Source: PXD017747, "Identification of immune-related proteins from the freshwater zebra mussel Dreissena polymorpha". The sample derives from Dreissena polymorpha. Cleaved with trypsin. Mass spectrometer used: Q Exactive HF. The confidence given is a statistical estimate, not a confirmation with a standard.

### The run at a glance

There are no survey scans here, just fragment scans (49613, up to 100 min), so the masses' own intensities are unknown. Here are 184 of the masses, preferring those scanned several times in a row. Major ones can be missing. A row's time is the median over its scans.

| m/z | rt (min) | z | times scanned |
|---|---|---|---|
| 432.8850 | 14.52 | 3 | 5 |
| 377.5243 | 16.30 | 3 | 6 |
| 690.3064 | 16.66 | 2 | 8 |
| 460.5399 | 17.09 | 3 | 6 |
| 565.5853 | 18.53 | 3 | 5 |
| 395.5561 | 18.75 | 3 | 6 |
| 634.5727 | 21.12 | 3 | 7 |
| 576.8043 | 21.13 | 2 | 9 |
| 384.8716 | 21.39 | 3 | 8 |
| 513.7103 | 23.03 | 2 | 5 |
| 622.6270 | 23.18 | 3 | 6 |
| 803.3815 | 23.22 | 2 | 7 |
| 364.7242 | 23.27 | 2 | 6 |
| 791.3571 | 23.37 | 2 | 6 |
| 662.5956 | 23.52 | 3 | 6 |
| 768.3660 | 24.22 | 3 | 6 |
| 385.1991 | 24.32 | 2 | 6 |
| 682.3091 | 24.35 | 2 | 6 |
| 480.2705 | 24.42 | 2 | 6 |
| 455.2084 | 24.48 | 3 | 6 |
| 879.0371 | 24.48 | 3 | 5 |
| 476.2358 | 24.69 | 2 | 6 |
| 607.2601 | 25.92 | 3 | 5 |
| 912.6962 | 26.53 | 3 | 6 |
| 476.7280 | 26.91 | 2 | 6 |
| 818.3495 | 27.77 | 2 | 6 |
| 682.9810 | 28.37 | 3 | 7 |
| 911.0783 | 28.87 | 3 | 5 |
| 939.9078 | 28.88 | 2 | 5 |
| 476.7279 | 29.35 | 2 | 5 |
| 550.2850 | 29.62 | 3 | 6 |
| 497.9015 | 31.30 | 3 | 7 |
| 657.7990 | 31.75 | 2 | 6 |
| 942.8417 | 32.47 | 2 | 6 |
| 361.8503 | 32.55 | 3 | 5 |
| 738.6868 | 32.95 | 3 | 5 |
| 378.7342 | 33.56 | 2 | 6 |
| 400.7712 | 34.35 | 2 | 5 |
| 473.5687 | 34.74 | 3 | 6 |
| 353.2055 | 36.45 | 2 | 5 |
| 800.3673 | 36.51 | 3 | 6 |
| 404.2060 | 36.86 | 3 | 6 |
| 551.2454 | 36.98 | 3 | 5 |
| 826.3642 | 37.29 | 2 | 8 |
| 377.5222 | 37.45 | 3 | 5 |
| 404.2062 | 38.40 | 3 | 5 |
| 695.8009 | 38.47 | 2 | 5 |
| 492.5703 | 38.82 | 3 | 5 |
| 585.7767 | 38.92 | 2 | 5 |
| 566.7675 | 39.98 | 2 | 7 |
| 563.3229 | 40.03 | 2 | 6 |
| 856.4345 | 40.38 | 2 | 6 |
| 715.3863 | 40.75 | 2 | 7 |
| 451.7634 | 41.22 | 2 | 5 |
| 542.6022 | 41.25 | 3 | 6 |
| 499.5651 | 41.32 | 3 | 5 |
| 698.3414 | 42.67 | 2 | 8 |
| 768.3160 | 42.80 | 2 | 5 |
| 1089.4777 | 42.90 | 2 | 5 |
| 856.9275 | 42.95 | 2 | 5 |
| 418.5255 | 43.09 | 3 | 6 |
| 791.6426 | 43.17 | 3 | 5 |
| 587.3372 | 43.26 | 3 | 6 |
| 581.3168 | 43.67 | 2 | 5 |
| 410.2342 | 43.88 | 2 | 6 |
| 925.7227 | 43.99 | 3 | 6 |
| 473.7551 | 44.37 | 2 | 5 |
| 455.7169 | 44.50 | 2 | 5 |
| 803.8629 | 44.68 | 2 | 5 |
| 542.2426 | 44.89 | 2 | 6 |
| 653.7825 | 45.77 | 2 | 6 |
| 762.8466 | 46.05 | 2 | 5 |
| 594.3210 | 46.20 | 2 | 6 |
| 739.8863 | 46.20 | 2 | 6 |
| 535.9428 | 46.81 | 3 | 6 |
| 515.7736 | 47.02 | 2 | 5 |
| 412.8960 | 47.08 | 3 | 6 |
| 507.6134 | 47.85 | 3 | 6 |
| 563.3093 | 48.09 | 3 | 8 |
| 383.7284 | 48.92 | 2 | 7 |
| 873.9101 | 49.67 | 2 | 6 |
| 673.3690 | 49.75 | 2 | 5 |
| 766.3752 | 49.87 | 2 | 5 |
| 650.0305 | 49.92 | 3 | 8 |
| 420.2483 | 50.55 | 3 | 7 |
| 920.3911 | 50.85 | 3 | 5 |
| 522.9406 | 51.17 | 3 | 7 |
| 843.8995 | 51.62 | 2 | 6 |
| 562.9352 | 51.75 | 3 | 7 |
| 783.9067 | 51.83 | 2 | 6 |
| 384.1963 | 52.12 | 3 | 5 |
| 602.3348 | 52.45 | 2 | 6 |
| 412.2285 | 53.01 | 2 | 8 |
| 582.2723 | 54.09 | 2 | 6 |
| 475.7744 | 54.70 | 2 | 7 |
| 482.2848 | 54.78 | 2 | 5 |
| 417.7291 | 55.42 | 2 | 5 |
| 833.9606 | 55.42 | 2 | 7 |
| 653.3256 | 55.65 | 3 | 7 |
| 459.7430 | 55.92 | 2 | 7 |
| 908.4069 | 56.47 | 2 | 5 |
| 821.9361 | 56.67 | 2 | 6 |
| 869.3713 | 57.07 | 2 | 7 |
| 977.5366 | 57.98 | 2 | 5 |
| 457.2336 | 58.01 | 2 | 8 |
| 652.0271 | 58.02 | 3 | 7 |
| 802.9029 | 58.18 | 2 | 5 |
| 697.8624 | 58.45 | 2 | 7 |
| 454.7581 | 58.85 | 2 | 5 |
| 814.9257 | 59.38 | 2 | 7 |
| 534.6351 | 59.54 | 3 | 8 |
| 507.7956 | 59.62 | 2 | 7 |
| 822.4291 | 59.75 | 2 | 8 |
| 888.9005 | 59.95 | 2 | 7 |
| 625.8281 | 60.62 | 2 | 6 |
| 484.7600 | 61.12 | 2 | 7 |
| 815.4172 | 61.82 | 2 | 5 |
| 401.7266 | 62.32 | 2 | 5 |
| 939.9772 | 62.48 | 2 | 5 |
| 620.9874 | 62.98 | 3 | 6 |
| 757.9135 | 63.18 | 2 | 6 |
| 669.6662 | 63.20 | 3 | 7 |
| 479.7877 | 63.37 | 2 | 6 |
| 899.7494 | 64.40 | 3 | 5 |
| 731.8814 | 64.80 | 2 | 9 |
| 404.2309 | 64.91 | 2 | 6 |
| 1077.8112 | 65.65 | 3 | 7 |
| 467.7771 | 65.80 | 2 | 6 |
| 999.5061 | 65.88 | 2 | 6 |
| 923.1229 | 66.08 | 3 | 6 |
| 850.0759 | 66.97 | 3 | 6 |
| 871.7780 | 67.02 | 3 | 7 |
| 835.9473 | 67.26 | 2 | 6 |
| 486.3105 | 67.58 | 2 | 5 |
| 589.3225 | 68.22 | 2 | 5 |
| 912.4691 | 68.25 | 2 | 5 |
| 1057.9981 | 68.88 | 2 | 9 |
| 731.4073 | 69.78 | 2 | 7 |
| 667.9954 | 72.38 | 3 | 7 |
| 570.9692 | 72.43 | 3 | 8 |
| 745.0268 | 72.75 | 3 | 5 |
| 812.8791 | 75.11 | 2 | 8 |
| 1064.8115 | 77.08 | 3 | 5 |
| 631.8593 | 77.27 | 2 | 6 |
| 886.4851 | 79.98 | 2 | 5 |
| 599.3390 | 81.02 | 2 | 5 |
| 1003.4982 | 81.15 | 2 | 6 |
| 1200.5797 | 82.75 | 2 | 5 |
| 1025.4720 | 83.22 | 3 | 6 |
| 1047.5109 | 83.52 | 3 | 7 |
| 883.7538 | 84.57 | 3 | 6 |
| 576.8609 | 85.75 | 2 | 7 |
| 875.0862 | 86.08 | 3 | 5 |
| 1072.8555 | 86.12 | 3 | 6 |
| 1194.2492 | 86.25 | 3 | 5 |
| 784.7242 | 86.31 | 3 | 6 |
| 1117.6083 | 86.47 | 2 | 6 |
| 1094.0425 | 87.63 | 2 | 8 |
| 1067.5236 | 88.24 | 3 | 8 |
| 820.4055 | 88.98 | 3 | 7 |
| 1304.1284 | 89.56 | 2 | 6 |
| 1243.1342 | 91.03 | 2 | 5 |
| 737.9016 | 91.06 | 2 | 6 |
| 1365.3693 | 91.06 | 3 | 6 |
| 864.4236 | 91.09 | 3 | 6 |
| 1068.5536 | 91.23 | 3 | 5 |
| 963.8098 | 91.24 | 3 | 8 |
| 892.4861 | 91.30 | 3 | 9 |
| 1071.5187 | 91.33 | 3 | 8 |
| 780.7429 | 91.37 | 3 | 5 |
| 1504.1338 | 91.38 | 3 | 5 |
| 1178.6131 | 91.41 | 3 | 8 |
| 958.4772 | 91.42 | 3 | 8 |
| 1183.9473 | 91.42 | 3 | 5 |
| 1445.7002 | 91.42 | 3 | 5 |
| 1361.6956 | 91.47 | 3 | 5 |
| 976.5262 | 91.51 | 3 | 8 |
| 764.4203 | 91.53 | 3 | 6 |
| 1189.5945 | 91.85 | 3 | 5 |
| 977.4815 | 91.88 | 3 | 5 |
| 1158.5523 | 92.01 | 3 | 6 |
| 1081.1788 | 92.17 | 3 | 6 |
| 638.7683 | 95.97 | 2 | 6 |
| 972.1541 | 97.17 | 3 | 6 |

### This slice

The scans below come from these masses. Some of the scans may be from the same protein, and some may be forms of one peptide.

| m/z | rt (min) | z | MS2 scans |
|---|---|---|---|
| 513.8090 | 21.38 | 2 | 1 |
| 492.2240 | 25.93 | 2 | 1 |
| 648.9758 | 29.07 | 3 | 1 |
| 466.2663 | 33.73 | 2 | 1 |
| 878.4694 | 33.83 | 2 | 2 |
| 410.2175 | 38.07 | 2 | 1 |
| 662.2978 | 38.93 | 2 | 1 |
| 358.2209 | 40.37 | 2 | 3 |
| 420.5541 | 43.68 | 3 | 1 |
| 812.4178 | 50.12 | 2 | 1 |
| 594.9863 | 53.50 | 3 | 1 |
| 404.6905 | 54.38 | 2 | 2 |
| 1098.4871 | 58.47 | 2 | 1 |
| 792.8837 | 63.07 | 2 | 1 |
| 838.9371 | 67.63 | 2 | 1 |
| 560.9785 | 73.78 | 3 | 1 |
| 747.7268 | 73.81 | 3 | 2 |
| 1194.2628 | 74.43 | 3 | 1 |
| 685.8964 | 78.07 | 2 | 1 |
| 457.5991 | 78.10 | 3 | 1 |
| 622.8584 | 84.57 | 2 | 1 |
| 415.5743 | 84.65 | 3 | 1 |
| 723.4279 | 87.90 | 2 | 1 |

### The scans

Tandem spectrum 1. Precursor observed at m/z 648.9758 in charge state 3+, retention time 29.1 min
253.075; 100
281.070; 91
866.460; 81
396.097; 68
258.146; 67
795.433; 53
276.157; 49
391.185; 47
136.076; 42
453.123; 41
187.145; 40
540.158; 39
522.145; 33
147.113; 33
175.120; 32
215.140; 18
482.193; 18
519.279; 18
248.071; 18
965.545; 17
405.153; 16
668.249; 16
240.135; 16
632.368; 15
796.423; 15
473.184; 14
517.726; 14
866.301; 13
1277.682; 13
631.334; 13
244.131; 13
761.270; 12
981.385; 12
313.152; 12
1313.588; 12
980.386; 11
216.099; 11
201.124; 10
Interpretation: C(+39.99)HDGSKPSQVAYLKDEK 0.75
Fragment assignments: 147.11 = y1 | 276.16 = y2 | 391.19 = y3 | 519.28 = y4 | 632.37 = y5 | 795.43 = y6 | 866.46 = y7 | 965.55 = y8 | 1277.68 = y11 | 281.07 = b2 | 396.10 = b3 | 453.12 = b4 | 540.16 = b5 | 668.25 = b6 | 980.39 = b9 | 1313.59 = b12 | 258.15 = y2-H2O | 522.15 = b5-H2O | 482.19 = b9-NH3++ | 253.08 = a2 | 216.10 = internal SQ | 244.13 = internal KD | 313.15 = internal PSQ | 136.08 = imm Y | 981.39 = b9 isotope

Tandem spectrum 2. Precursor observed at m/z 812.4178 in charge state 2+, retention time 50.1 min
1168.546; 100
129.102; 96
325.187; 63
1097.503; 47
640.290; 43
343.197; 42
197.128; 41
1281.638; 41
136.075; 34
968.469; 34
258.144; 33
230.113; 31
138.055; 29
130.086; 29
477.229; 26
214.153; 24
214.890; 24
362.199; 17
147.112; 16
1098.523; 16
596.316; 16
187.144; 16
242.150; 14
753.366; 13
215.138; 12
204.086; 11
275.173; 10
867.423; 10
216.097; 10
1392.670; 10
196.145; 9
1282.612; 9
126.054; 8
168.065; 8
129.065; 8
Interpretation: LTQIAETNIYDSQK 0.99
Fragment assignments: 147.11 = y1 | 275.17 = y2 | 362.20 = y3 | 477.23 = y4 | 640.29 = y5 | 753.37 = y6 | 867.42 = y7 | 968.47 = y8 | 1097.50 = y9 | 1168.55 = y10 | 1281.64 = y11 | 215.14 = b2 | 343.20 = b3 | 129.10 = y1-H2O | 130.09 = y1-NH3 | 258.14 = y2-NH3 | 1392.67 = y12-NH3 | 197.13 = b2-H2O | 325.19 = b3-H2O | 187.14 = a2 | 214.15 = internal QI-CO | 216.10 = internal TN | 230.11 = internal TQ | 242.15 = internal QI | 136.08 = imm Y

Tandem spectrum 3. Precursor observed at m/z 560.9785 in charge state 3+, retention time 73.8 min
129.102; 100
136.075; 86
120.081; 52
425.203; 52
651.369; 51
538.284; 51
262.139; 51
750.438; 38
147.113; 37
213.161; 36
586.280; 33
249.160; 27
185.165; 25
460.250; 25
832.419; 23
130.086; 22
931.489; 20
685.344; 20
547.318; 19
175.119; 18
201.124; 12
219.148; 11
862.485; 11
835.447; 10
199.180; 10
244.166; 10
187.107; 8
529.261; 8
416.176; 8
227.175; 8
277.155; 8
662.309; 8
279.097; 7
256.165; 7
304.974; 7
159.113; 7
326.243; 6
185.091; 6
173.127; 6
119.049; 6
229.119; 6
Interpretation: FVKN(+0.98)GDLGVVLLYDK 0.90
Fragment assignments: 147.11 = y1 | 262.14 = y2 | 425.20 = y3 | 538.28 = y4 | 651.37 = y5 | 750.44 = y6 | 662.31 = b6 | 832.42 = b8 | 931.49 = b9 | 129.10 = y1-H2O | 130.09 = y1-NH3 | 219.15 = a2 | 185.17 = internal VL-CO | 199.18 = internal LL-CO | 201.12 = internal DL-CO | 213.16 = internal VL | 227.18 = internal LL | 229.12 = internal DL | 249.16 = internal LY-CO | 256.17 = internal GVV | 277.16 = internal LY | 279.10 = internal YD | 326.24 = internal VLL | 416.18 = internal KN(+0.98)GD | 120.08 = imm F | 136.08 = imm Y

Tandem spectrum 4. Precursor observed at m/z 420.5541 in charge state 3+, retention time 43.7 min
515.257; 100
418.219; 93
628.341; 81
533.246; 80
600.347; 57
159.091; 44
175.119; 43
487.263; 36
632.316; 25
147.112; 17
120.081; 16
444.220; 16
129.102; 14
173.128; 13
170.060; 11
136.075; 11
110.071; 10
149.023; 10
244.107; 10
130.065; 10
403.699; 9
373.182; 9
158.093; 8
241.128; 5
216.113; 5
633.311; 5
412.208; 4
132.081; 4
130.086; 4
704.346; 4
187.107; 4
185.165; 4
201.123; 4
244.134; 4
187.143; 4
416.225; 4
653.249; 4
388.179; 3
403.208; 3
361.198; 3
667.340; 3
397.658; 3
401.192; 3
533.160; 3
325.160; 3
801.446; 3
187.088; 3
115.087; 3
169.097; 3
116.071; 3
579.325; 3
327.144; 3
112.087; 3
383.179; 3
Interpretation: TRDAALVDGWR 0.99
Fragment assignments: 175.12 = y1 | 361.20 = y2 | 418.22 = y3 | 533.25 = y4 | 632.32 = y5 | 373.18 = b3 | 444.22 = b4 | 515.26 = b5 | 628.34 = b6 | 158.09 = y1-NH3 | 401.19 = y3-NH3 | 241.13 = b2-NH3 | 416.23 = a4 | 487.26 = a5 | 600.35 = a6 | 216.11 = internal GW-CO | 244.11 = internal GW | 112.09 = imm R-NH3 | 159.09 = imm W

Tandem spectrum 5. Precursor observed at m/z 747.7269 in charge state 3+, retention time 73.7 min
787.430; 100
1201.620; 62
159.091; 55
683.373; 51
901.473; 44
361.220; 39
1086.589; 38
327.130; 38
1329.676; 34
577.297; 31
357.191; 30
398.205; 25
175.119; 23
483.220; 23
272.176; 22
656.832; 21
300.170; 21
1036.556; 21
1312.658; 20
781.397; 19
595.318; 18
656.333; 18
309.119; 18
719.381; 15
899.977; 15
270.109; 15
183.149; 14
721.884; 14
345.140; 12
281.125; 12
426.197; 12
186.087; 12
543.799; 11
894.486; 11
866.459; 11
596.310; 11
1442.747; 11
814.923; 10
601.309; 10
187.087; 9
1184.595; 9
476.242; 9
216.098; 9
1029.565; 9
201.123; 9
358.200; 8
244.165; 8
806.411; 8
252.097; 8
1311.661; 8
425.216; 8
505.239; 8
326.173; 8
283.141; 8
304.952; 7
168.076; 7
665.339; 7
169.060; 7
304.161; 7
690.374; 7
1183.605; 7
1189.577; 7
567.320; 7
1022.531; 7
Interpretation: QGTGVGLWIQN(+0.98)GKNPLTDSVR 0.99
Fragment assignments: 175.12 = y1 | 361.22 = y3 | 476.24 = y4 | 577.30 = y5 | 690.37 = y6 | 787.43 = y7 | 901.47 = y8 | 1029.57 = y9 | 1086.59 = y10 | 543.80 = y10++ | 1201.62 = y11 | 601.31 = y11++ | 1329.68 = y12 | 665.34 = y12++ | 1442.75 = y13 | 721.88 = y13++ | 814.92 = y14++ | 899.98 = y16++ | 186.09 = b2 | 1183.61 = y11-H2O | 1184.60 = y11-NH3 | 1311.66 = y12-H2O | 1312.66 = y12-NH3 | 656.33 = y12-H2O++ | 656.83 = y12-NH3++ | 806.41 = y14-NH3++ | 168.08 = b2-H2O | 169.06 = b2-NH3 | 270.11 = b3-NH3 | 327.13 = b4-NH3 | 425.22 = b5-H2O | 426.20 = b5-NH3 | 483.22 = b6-NH3 | 595.32 = b7-H2O | 596.31 = b7-NH3 | 781.40 = b8-H2O | 894.49 = b9-H2O | 216.10 = internal GTG | 272.18 = internal LW-CO | 300.17 = internal LW | 357.19 = internal GLW | 159.09 = imm W

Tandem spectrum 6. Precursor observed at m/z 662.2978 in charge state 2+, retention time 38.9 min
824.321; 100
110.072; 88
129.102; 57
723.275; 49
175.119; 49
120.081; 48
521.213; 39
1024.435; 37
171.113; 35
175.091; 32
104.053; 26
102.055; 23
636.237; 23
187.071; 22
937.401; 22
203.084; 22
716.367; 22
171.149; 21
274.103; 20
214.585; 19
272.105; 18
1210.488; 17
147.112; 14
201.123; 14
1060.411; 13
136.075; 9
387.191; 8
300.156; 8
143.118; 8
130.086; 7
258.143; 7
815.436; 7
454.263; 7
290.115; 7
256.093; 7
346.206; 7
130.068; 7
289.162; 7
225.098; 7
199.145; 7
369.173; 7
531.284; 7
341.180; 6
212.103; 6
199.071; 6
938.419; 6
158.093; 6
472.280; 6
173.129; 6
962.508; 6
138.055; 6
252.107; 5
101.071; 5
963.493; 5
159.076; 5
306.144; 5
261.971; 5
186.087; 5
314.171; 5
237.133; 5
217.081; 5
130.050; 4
Interpretation: LGESLTSDAC(+57.02)DR 0.99
Fragment assignments: 175.12 = y1 | 521.21 = y4 | 636.24 = y5 | 723.28 = y6 | 824.32 = y7 | 937.40 = y8 | 1024.44 = y9 | 1210.49 = y11 | 171.11 = b2 | 300.16 = b3 | 387.19 = b4 | 158.09 = y1-NH3 | 369.17 = b4-H2O | 143.12 = a2 | 256.09 = internal GES-H2O | 274.10 = internal GES | 102.06 = imm E

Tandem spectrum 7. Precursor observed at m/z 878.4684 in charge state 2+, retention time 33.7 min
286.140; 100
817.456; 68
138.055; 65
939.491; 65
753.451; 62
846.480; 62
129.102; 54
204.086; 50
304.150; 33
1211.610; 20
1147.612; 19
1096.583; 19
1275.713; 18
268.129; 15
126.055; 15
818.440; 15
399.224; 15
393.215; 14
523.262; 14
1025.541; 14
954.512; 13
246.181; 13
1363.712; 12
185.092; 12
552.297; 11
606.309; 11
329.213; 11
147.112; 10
Interpretation: TTTIKDAAHPVEVM(+15.99)VK 0.99
Fragment assignments: 147.11 = y1 | 246.18 = y2 | 393.22 = y3 | 817.46 = y7 | 954.51 = y8 | 1025.54 = y9 | 1096.58 = y10 | 1211.61 = y11 | 606.31 = y11++ | 304.15 = b3 | 939.49 = b9 | 1363.71 = b13 | 129.10 = y1-H2O | 753.45 = y7-CH4SO | 1147.61 = y11-CH4SO | 1275.71 = y12-CH4SO | 185.09 = b2-H2O | 286.14 = b3-H2O | 399.22 = b4-H2O

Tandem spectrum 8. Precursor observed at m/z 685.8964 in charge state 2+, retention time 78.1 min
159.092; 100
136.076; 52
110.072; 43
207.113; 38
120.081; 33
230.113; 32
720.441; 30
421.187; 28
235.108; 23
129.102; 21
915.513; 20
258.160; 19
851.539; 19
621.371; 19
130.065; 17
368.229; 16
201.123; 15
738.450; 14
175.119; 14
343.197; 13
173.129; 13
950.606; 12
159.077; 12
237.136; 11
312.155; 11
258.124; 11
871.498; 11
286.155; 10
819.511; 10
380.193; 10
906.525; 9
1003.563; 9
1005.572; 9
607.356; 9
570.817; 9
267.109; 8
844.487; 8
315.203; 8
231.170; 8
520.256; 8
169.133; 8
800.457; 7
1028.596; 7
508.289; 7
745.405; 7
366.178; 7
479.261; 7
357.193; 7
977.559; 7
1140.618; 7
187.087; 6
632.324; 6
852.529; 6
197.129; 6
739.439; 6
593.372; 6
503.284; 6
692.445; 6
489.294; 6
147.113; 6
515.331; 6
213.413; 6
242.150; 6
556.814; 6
Interpretation: YAWVLKLEHVL 0.99
Fragment assignments: 231.17 = y2 | 368.23 = y3 | 738.45 = y6 | 851.54 = y7 | 950.61 = y8 | 235.11 = b2 | 421.19 = b3 | 520.26 = b4 | 1003.56 = b8 | 1140.62 = b9 | 570.82 = b9++ | 479.26 = y4-H2O | 720.44 = y6-H2O | 207.11 = a2 | 237.14 = internal HV | 258.12 = internal AW | 258.16 = internal WV-CO | 267.11 = internal EH | 286.16 = internal WV | 357.19 = internal AWV | 366.18 = internal EHV | 380.19 = internal LEH | 508.29 = internal KLEH | 110.07 = imm H | 136.08 = imm Y | 159.09 = imm W

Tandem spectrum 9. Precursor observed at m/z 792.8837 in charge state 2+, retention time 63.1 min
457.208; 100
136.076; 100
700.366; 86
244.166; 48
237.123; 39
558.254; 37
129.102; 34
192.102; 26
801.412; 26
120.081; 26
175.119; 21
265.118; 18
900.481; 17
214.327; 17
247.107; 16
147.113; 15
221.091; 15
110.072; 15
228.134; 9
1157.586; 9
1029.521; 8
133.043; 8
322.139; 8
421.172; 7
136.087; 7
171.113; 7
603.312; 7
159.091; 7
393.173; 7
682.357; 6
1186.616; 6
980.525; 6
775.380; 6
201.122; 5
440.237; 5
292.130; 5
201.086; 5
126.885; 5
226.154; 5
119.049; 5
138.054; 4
Interpretation: YTYGAEVTPPFDPK 0.99
Fragment assignments: 147.11 = y1 | 244.17 = y2 | 603.31 = y5 | 700.37 = y6 | 801.41 = y7 | 900.48 = y8 | 1029.52 = y9 | 1157.59 = y11 | 265.12 = b2 | 129.10 = y1-H2O | 226.15 = y2-H2O | 682.36 = y6-H2O | 247.11 = b2-H2O | 237.12 = a2 | 201.09 = internal AE | 201.12 = internal VT | 221.09 = internal YG | 292.13 = internal YGA | 322.14 = internal TYG | 421.17 = internal YGAE | 457.21 = internal PPFD | 120.08 = imm F | 136.08 = imm Y

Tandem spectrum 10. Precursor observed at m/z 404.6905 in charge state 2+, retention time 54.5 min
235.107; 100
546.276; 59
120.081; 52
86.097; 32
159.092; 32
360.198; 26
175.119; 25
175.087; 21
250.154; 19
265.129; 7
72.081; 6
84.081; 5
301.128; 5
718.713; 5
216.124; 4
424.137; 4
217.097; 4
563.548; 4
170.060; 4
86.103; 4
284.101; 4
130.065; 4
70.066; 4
Interpretation: no confident match

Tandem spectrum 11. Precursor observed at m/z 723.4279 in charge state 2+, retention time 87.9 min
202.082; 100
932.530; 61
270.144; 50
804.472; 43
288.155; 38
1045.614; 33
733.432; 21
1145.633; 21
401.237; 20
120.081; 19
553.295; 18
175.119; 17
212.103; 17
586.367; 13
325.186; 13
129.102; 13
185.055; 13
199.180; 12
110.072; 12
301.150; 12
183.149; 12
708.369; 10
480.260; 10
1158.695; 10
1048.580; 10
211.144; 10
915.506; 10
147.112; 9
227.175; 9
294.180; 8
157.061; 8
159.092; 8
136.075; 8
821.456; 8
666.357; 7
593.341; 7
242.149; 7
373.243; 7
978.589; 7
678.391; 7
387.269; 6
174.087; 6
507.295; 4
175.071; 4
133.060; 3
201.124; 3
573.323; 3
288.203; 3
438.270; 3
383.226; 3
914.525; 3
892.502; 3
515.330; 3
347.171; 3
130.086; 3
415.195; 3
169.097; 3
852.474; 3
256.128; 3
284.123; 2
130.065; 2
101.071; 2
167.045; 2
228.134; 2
Interpretation: SSLLIQAFAQVLR 0.99
Fragment assignments: 175.12 = y1 | 288.20 = y2 | 387.27 = y3 | 515.33 = y4 | 586.37 = y5 | 733.43 = y6 | 804.47 = y7 | 932.53 = y8 | 1045.61 = y9 | 1158.70 = y10 | 175.07 = b2 | 288.16 = b3 | 401.24 = b4 | 915.51 = y8-NH3 | 157.06 = b2-H2O | 270.14 = b3-H2O | 383.23 = b4-H2O | 373.24 = a4 | 199.18 = internal LL-CO | 201.12 = internal SL | 227.18 = internal LL | 228.13 = internal QV | 242.15 = internal IQ | 347.17 = internal QAF | 101.07 = imm Q | 120.08 = imm F
Probable co-eluting peptide: SNVPNLIDIWFK (2+, m/z 723.39): 147.11 = y1 | 202.08 = b2 | 294.18 = y2 | 301.15 = b3 | 480.26 = y3 | 593.34 = y4 | 708.37 = y5 | 821.46 = y6 | 1048.58 = y8 | 1145.63 = y9

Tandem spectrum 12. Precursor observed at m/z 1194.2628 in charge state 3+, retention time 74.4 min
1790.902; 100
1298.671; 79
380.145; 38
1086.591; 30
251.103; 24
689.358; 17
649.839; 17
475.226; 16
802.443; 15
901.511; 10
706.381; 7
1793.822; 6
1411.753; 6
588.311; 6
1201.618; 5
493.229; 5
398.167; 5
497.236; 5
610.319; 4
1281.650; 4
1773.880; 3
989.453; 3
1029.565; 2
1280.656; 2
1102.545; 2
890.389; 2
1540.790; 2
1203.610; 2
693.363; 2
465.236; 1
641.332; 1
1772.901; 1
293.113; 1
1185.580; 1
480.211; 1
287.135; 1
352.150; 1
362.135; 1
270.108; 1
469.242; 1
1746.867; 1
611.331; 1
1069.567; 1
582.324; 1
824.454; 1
Interpretation: no reliable match

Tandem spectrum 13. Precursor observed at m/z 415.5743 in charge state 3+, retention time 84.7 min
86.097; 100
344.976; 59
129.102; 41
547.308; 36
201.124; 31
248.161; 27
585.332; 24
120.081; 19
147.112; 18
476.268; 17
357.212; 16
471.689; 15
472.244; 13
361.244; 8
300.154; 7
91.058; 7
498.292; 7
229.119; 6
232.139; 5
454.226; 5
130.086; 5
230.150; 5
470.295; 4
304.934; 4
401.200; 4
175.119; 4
Interpretation: DIKDLIADLTK 0.99
Fragment assignments: 147.11 = y1 | 248.16 = y2 | 361.24 = y3 | 476.27 = y4 | 547.31 = y5 | 229.12 = b2 | 357.21 = b3 | 472.24 = b4 | 585.33 = b5 | 129.10 = y1-H2O | 130.09 = y1-NH3 | 230.15 = y2-H2O | 454.23 = b4-H2O | 201.12 = a2 | 300.15 = internal IAD | 401.20 = internal ADLT | 470.30 = internal IKDL | 86.10 = imm L/I

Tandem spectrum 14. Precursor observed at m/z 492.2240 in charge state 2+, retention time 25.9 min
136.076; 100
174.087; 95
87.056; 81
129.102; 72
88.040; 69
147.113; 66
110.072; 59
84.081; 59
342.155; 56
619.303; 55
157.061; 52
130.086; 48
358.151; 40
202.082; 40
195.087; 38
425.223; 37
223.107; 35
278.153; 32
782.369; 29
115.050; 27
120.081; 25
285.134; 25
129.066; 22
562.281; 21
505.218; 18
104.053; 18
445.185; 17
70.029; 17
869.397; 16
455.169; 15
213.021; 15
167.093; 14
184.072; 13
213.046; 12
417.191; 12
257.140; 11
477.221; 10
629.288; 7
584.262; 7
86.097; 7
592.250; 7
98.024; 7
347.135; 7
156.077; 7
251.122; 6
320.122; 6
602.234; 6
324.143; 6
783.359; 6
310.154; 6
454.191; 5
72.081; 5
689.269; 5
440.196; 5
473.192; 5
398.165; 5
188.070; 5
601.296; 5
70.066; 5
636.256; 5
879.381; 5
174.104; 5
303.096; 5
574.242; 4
Interpretation: NSYGHFMK 0.99
Fragment assignments: 147.11 = y1 | 278.15 = y2 | 425.22 = y3 | 562.28 = y4 | 619.30 = y5 | 310.15 = y5++ | 782.37 = y6 | 869.40 = y7 | 202.08 = b2 | 129.10 = y1-H2O | 130.09 = y1-NH3 | 184.07 = b2-H2O | 347.14 = b3-H2O | 689.27 = b6-NH3 | 87.06 = a1 | 174.09 = a2 | 167.09 = internal GH-CO | 195.09 = internal GH | 257.14 = internal HF-CO | 285.13 = internal HF | 342.16 = internal GHF | 358.15 = internal YGH | 445.19 = internal SYGH | 505.22 = internal YGHF | 84.08 = imm K-NH3 | 104.05 = imm M | 110.07 = imm H | 120.08 = imm F | 136.08 = imm Y

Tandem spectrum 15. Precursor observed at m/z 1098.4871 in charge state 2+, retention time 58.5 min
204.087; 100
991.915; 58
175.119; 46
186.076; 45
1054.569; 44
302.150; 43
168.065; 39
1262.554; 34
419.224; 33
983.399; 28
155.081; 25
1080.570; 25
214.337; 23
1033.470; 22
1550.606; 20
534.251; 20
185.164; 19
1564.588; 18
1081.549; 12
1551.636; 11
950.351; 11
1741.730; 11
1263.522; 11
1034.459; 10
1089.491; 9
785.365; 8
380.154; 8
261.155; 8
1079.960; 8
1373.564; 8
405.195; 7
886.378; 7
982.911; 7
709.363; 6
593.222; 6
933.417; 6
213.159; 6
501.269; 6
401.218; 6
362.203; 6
Interpretation: no reliable match

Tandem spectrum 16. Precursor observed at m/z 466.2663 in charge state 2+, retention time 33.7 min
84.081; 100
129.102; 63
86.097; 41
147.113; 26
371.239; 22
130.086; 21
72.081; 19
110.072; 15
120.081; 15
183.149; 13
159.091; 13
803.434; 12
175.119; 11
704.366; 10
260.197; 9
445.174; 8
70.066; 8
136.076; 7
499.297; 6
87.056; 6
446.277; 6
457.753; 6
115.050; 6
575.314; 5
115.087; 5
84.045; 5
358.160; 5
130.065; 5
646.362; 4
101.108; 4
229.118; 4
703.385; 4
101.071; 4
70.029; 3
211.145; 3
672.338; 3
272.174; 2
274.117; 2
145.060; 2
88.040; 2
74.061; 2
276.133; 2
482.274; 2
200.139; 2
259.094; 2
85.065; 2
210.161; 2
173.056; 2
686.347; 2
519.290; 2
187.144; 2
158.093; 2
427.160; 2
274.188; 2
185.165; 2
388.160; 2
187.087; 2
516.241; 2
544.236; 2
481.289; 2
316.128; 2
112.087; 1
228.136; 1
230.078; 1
Interpretation: KVEEWLK 0.99
Fragment assignments: 147.11 = y1 | 260.20 = y2 | 446.28 = y3 | 575.31 = y4 | 704.37 = y5 | 803.43 = y6 | 672.34 = b5 | 129.10 = y1-H2O | 130.09 = y1-NH3 | 686.35 = y5-H2O | 210.16 = b2-H2O | 211.15 = b2-NH3 | 101.11 = a1 | 457.75 = prec-NH3++ | 358.16 = internal VEE | 427.16 = internal EEW-H2O | 445.17 = internal EEW | 72.08 = imm V | 84.05 = imm E-H2O | 84.08 = imm K-NH3 | 86.10 = imm L/I | 159.09 = imm W

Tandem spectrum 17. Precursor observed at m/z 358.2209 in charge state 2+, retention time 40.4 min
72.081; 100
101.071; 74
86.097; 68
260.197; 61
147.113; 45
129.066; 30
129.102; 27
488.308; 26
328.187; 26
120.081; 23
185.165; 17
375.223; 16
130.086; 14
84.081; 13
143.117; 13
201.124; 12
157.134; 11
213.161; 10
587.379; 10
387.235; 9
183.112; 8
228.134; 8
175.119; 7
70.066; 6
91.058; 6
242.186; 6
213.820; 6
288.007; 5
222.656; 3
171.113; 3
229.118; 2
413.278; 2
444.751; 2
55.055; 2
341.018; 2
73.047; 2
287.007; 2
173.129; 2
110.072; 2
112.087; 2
Interpretation: GAVLDIK 0.85
Fragment assignments: 147.11 = y1 | 260.20 = y2 | 375.22 = y3 | 488.31 = y4 | 587.38 = y5 | 129.07 = b2 | 228.13 = b3 | 129.10 = y1-H2O | 130.09 = y1-NH3 | 242.19 = y2-H2O | 101.07 = a2 | 143.12 = internal AV-CO | 171.11 = internal AV | 185.17 = internal VL-CO | 201.12 = internal LD-CO | 213.16 = internal VL | 229.12 = internal LD | 328.19 = internal VLD | 72.08 = imm V | 84.08 = imm K-NH3 | 86.10 = imm L/I

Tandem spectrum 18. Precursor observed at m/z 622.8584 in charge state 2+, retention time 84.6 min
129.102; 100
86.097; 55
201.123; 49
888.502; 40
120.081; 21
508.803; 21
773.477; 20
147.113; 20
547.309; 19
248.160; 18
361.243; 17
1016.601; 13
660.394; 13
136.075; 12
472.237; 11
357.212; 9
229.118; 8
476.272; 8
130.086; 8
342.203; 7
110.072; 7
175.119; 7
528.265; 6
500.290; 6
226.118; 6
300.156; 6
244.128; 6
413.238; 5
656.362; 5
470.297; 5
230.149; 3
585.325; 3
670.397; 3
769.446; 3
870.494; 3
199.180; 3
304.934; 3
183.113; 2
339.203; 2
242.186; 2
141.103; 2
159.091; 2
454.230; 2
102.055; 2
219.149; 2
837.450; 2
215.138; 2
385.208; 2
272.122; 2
The same neutral mass as scan 13, in a different charge state and at about the same time. Recurring here: that scan's b3, b4, b5, y1, y2, y3, y4 and y5.
Interpretation: DIKDLIADLTK 0.99
Fragment assignments: 147.11 = y1 | 248.16 = y2 | 361.24 = y3 | 476.27 = y4 | 547.31 = y5 | 660.39 = y6 | 773.48 = y7 | 888.50 = y8 | 1016.60 = y9 | 508.80 = y9++ | 229.12 = b2 | 357.21 = b3 | 472.24 = b4 | 585.33 = b5 | 769.45 = b7 | 129.10 = y1-H2O | 130.09 = y1-NH3 | 230.15 = y2-H2O | 870.49 = y8-H2O | 500.29 = y9-NH3++ | 339.20 = b3-H2O | 454.23 = b4-H2O | 201.12 = a2 | 215.14 = internal LT | 242.19 = internal IK | 244.13 = internal KD | 300.16 = internal IAD | 342.20 = internal DLI | 413.24 = internal DLIA | 470.30 = internal IKDL | 86.10 = imm L/I

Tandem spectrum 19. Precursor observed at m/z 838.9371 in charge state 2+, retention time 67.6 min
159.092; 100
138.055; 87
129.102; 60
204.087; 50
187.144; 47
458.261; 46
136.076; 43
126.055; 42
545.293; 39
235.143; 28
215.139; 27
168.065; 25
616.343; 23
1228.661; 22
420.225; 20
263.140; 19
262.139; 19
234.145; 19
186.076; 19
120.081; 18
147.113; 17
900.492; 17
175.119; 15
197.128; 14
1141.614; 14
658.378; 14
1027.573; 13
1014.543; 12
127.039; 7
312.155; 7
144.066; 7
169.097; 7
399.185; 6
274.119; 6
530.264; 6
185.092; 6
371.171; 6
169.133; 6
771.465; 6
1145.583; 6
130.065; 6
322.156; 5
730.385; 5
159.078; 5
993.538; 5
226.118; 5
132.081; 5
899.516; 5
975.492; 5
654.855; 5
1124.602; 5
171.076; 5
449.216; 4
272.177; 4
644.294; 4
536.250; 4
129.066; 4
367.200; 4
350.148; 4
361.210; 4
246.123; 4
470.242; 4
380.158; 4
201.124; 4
Interpretation: VYWSNGAQIISPVDK 0.99
Fragment assignments: 147.11 = y1 | 262.14 = y2 | 361.21 = y3 | 458.26 = y4 | 545.29 = y5 | 658.38 = y6 | 771.47 = y7 | 899.52 = y8 | 1027.57 = y10 | 1141.61 = y11 | 1228.66 = y12 | 263.14 = b2 | 449.22 = b3 | 536.25 = b4 | 129.10 = y1-H2O | 1124.60 = y11-NH3 | 235.14 = a2 | 312.16 = internal PVD | 399.19 = internal SPVD | 136.08 = imm Y | 159.09 = imm W

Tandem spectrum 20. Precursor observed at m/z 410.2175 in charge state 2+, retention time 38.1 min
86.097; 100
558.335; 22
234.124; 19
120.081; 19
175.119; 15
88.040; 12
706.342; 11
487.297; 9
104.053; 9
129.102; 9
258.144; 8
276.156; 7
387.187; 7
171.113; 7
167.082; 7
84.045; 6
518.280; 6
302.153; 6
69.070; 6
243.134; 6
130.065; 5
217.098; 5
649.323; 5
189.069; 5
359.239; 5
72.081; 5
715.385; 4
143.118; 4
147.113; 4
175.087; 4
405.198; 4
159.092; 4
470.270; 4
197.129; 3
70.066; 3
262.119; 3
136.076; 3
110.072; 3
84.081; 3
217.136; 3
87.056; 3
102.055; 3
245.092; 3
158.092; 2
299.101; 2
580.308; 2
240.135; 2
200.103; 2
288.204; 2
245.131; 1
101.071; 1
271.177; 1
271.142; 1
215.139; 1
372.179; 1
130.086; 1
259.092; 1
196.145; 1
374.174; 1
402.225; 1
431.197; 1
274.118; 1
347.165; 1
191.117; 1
Interpretation: IGMLEEK 0.99
Fragment assignments: 147.11 = y1 | 276.16 = y2 | 405.20 = y3 | 518.28 = y4 | 649.32 = y5 | 706.34 = y6 | 171.11 = b2 | 302.15 = b3 | 129.10 = y1-H2O | 130.09 = y1-NH3 | 258.14 = y2-H2O | 387.19 = y3-H2O | 143.12 = a2 | 189.07 = internal GM | 215.14 = internal LE-CO | 217.14 = internal ML-CO | 243.13 = internal LE | 245.13 = internal ML | 259.09 = internal EE | 372.18 = internal LEE | 374.17 = internal MLE | 431.20 = internal GMLE | 84.05 = imm E-H2O | 84.08 = imm K-NH3 | 86.10 = imm L/I | 102.06 = imm E | 104.05 = imm M

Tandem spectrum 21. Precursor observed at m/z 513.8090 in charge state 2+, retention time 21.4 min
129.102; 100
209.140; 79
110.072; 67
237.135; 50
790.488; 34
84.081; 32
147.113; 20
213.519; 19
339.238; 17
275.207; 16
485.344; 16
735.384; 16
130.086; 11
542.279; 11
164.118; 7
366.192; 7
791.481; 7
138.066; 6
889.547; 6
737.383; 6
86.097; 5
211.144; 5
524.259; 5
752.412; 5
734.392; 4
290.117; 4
Interpretation: HVFGTPLKK 0.99
Fragment assignments: 147.11 = y1 | 275.21 = y2 | 485.34 = y4 | 790.49 = y7 | 889.55 = y8 | 237.14 = b2 | 542.28 = b5 | 752.41 = b7 | 129.10 = y1-H2O | 130.09 = y1-NH3 | 366.19 = b3-H2O | 524.26 = b5-H2O | 734.39 = b7-H2O | 209.14 = a2 | 211.14 = internal PL | 339.24 = internal PLK | 84.08 = imm K-NH3 | 86.10 = imm L/I | 110.07 = imm H

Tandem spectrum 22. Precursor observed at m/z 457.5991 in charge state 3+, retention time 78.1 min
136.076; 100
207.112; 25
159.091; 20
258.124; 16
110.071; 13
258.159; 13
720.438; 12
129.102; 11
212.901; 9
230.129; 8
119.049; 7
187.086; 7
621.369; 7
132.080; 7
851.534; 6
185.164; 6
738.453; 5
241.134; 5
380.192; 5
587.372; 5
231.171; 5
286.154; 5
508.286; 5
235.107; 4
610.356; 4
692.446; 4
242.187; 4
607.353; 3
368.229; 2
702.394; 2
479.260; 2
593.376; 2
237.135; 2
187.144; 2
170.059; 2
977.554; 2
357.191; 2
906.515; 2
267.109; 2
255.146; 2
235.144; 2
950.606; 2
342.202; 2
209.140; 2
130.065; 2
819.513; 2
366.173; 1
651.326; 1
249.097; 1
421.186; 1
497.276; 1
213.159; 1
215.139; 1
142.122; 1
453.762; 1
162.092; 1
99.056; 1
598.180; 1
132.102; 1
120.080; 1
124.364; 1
The same neutral mass as scan 8, at another charge and at about the same time. Recurring here: scan 8's b2, b3, y2, y3, y6, y7 and y8.
Interpretation: YAWVLKLEHVL 0.99
Fragment assignments: 132.10 = y1 | 231.17 = y2 | 368.23 = y3 | 497.28 = y4 | 610.36 = y5 | 738.45 = y6 | 851.53 = y7 | 950.61 = y8 | 235.11 = b2 | 421.19 = b3 | 213.16 = y2-H2O | 479.26 = y4-H2O | 720.44 = y6-H2O | 207.11 = a2 | 209.14 = internal HV-CO | 230.13 = internal AW-CO | 237.14 = internal HV | 242.19 = internal LK | 249.10 = internal EH-H2O | 258.12 = internal AW | 258.16 = internal WV-CO | 267.11 = internal EH | 286.15 = internal WV | 357.19 = internal AWV | 380.19 = internal LEH | 508.29 = internal KLEH | 110.07 = imm H | 136.08 = imm Y | 159.09 = imm W

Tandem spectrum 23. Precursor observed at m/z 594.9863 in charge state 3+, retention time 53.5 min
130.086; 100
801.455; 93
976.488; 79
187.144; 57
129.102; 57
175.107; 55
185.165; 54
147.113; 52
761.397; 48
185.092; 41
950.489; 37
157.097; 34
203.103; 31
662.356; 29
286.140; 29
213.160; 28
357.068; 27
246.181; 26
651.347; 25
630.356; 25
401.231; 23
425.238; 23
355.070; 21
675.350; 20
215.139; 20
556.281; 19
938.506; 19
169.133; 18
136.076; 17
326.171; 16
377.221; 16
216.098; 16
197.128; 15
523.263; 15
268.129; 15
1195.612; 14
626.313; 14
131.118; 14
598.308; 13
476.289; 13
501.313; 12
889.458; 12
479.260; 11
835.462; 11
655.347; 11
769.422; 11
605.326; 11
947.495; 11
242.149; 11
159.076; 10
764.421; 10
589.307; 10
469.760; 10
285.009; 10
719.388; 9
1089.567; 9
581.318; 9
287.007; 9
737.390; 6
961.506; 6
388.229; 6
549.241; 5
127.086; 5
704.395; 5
Interpretation: TTTIK(+43.01)DAAHPVEVMVK 0.85
Fragment assignments: 147.11 = y1 | 246.18 = y2 | 377.22 = y3 | 476.29 = y4 | 605.33 = y5 | 704.40 = y6 | 801.46 = y7 | 401.23 = y7++ | 938.51 = y8 | 469.76 = y8++ | 1195.61 = y11 | 598.31 = y11++ | 203.10 = b2 | 129.10 = y1-H2O | 130.09 = y1-NH3 | 675.35 = y12-NH3++ | 185.09 = b2-H2O | 286.14 = b3-H2O | 175.11 = a2 | 589.31 = prec-NH3+++ | 326.17 = internal PVE | 425.24 = internal PVEV | 556.28 = internal PVEVM | 655.35 = internal PVEVMV

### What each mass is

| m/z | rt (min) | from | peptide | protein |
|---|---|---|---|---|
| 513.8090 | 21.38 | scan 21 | HVFGTPLKK | Coronin (A0A9D4EDQ1) |
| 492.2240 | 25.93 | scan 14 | NSYGHFMK | Uncharacterized protein (A0A9D4EVD6) |
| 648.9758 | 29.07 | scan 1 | C(+39.99)HDGSKPSQVAYLKDEK (uncertain) | Coronin (A0A9D4EDQ1), if the peptide is right |
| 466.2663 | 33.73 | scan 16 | KVEEWLK | Phosphoglucomutase (A0A9D4KQ52) |
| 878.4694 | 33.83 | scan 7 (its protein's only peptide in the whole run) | TTTIKDAAHPVEVM(+15.99)VK | Uncharacterized protein (A0A9D4I746) (rests on one peptide) |
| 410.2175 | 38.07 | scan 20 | IGMLEEK | Coronin (A0A9D4EDQ1) |
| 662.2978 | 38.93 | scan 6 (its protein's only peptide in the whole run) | LGESLTSDAC(+57.02)DR | VWFC domain-containing protein (A0A9D4CCS6) (rests on one peptide) |
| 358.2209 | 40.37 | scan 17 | GAVLDIK | Coronin (A0A9D4EDQ1) |
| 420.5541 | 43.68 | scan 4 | TRDAALVDGWR | Uncharacterized protein (A0A9D4EVD6) |
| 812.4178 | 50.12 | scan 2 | LTQIAETNIYDSQK | Uncharacterized protein (A0A9D3YKC3) |
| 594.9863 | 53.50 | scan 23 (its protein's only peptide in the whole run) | TTTIK(+43.01)DAAHPVEVMVK | Uncharacterized protein (A0A9D4I746) (rests on one peptide) |
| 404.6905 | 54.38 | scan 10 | unknown | - |
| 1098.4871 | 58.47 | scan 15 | unknown | - |
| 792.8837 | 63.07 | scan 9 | YTYGAEVTPPFDPK | Uncharacterized protein (A0A9D4E731) |
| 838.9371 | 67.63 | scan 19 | VYWSNGAQIISPVDK | Phosphoglucomutase (A0A9D4KQ52) |
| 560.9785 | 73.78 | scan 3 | FVKN(+0.98)GDLGVVLLYDK | Uncharacterized protein (A0A9D4EVD6) |
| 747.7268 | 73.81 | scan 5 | QGTGVGLWIQN(+0.98)GKNPLTDSVR | Uncharacterized protein (A0A9D4EVD6) |
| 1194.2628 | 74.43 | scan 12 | unknown | - |
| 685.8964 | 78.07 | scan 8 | YAWVLKLEHVL | alpha-L-fucosidase (A0A9D4RWN6) |
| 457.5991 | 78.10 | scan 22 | YAWVLKLEHVL | alpha-L-fucosidase (A0A9D4RWN6) |
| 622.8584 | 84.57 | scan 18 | DIKDLIADLTK | Uncharacterized protein (A0A9D4JP42) |
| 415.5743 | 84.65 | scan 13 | DIKDLIADLTK | Uncharacterized protein (A0A9D4JP42) |
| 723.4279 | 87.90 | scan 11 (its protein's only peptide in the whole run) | SSLLIQAFAQVLR | Peptidase C14 caspase domain-containing protein (A0A9D4IIF4) (rests on one peptide) |

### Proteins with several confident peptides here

- Scans 3, 4, 5 and 14: 4 peptides of Uncharacterized protein (DPMN_165469, A0A9D4EVD6). These scans cover residues 51-61, 79-93, 162-182 and 256-263 of its 291 residues.
- Scans 16 and 19: 2 peptides of Phosphoglucomutase (DPMN_117174, A0A9D4KQ52). These scans cover residues 9-15 and 161-175 of its 672 residues.
- Scans 17, 20 and 21: 3 peptides of Coronin (DPMN_178952, A0A9D4EDQ1). These scans cover residues 12-20, 81-87 and 526-532 of its 561 residues. Scan 1 may belong here too.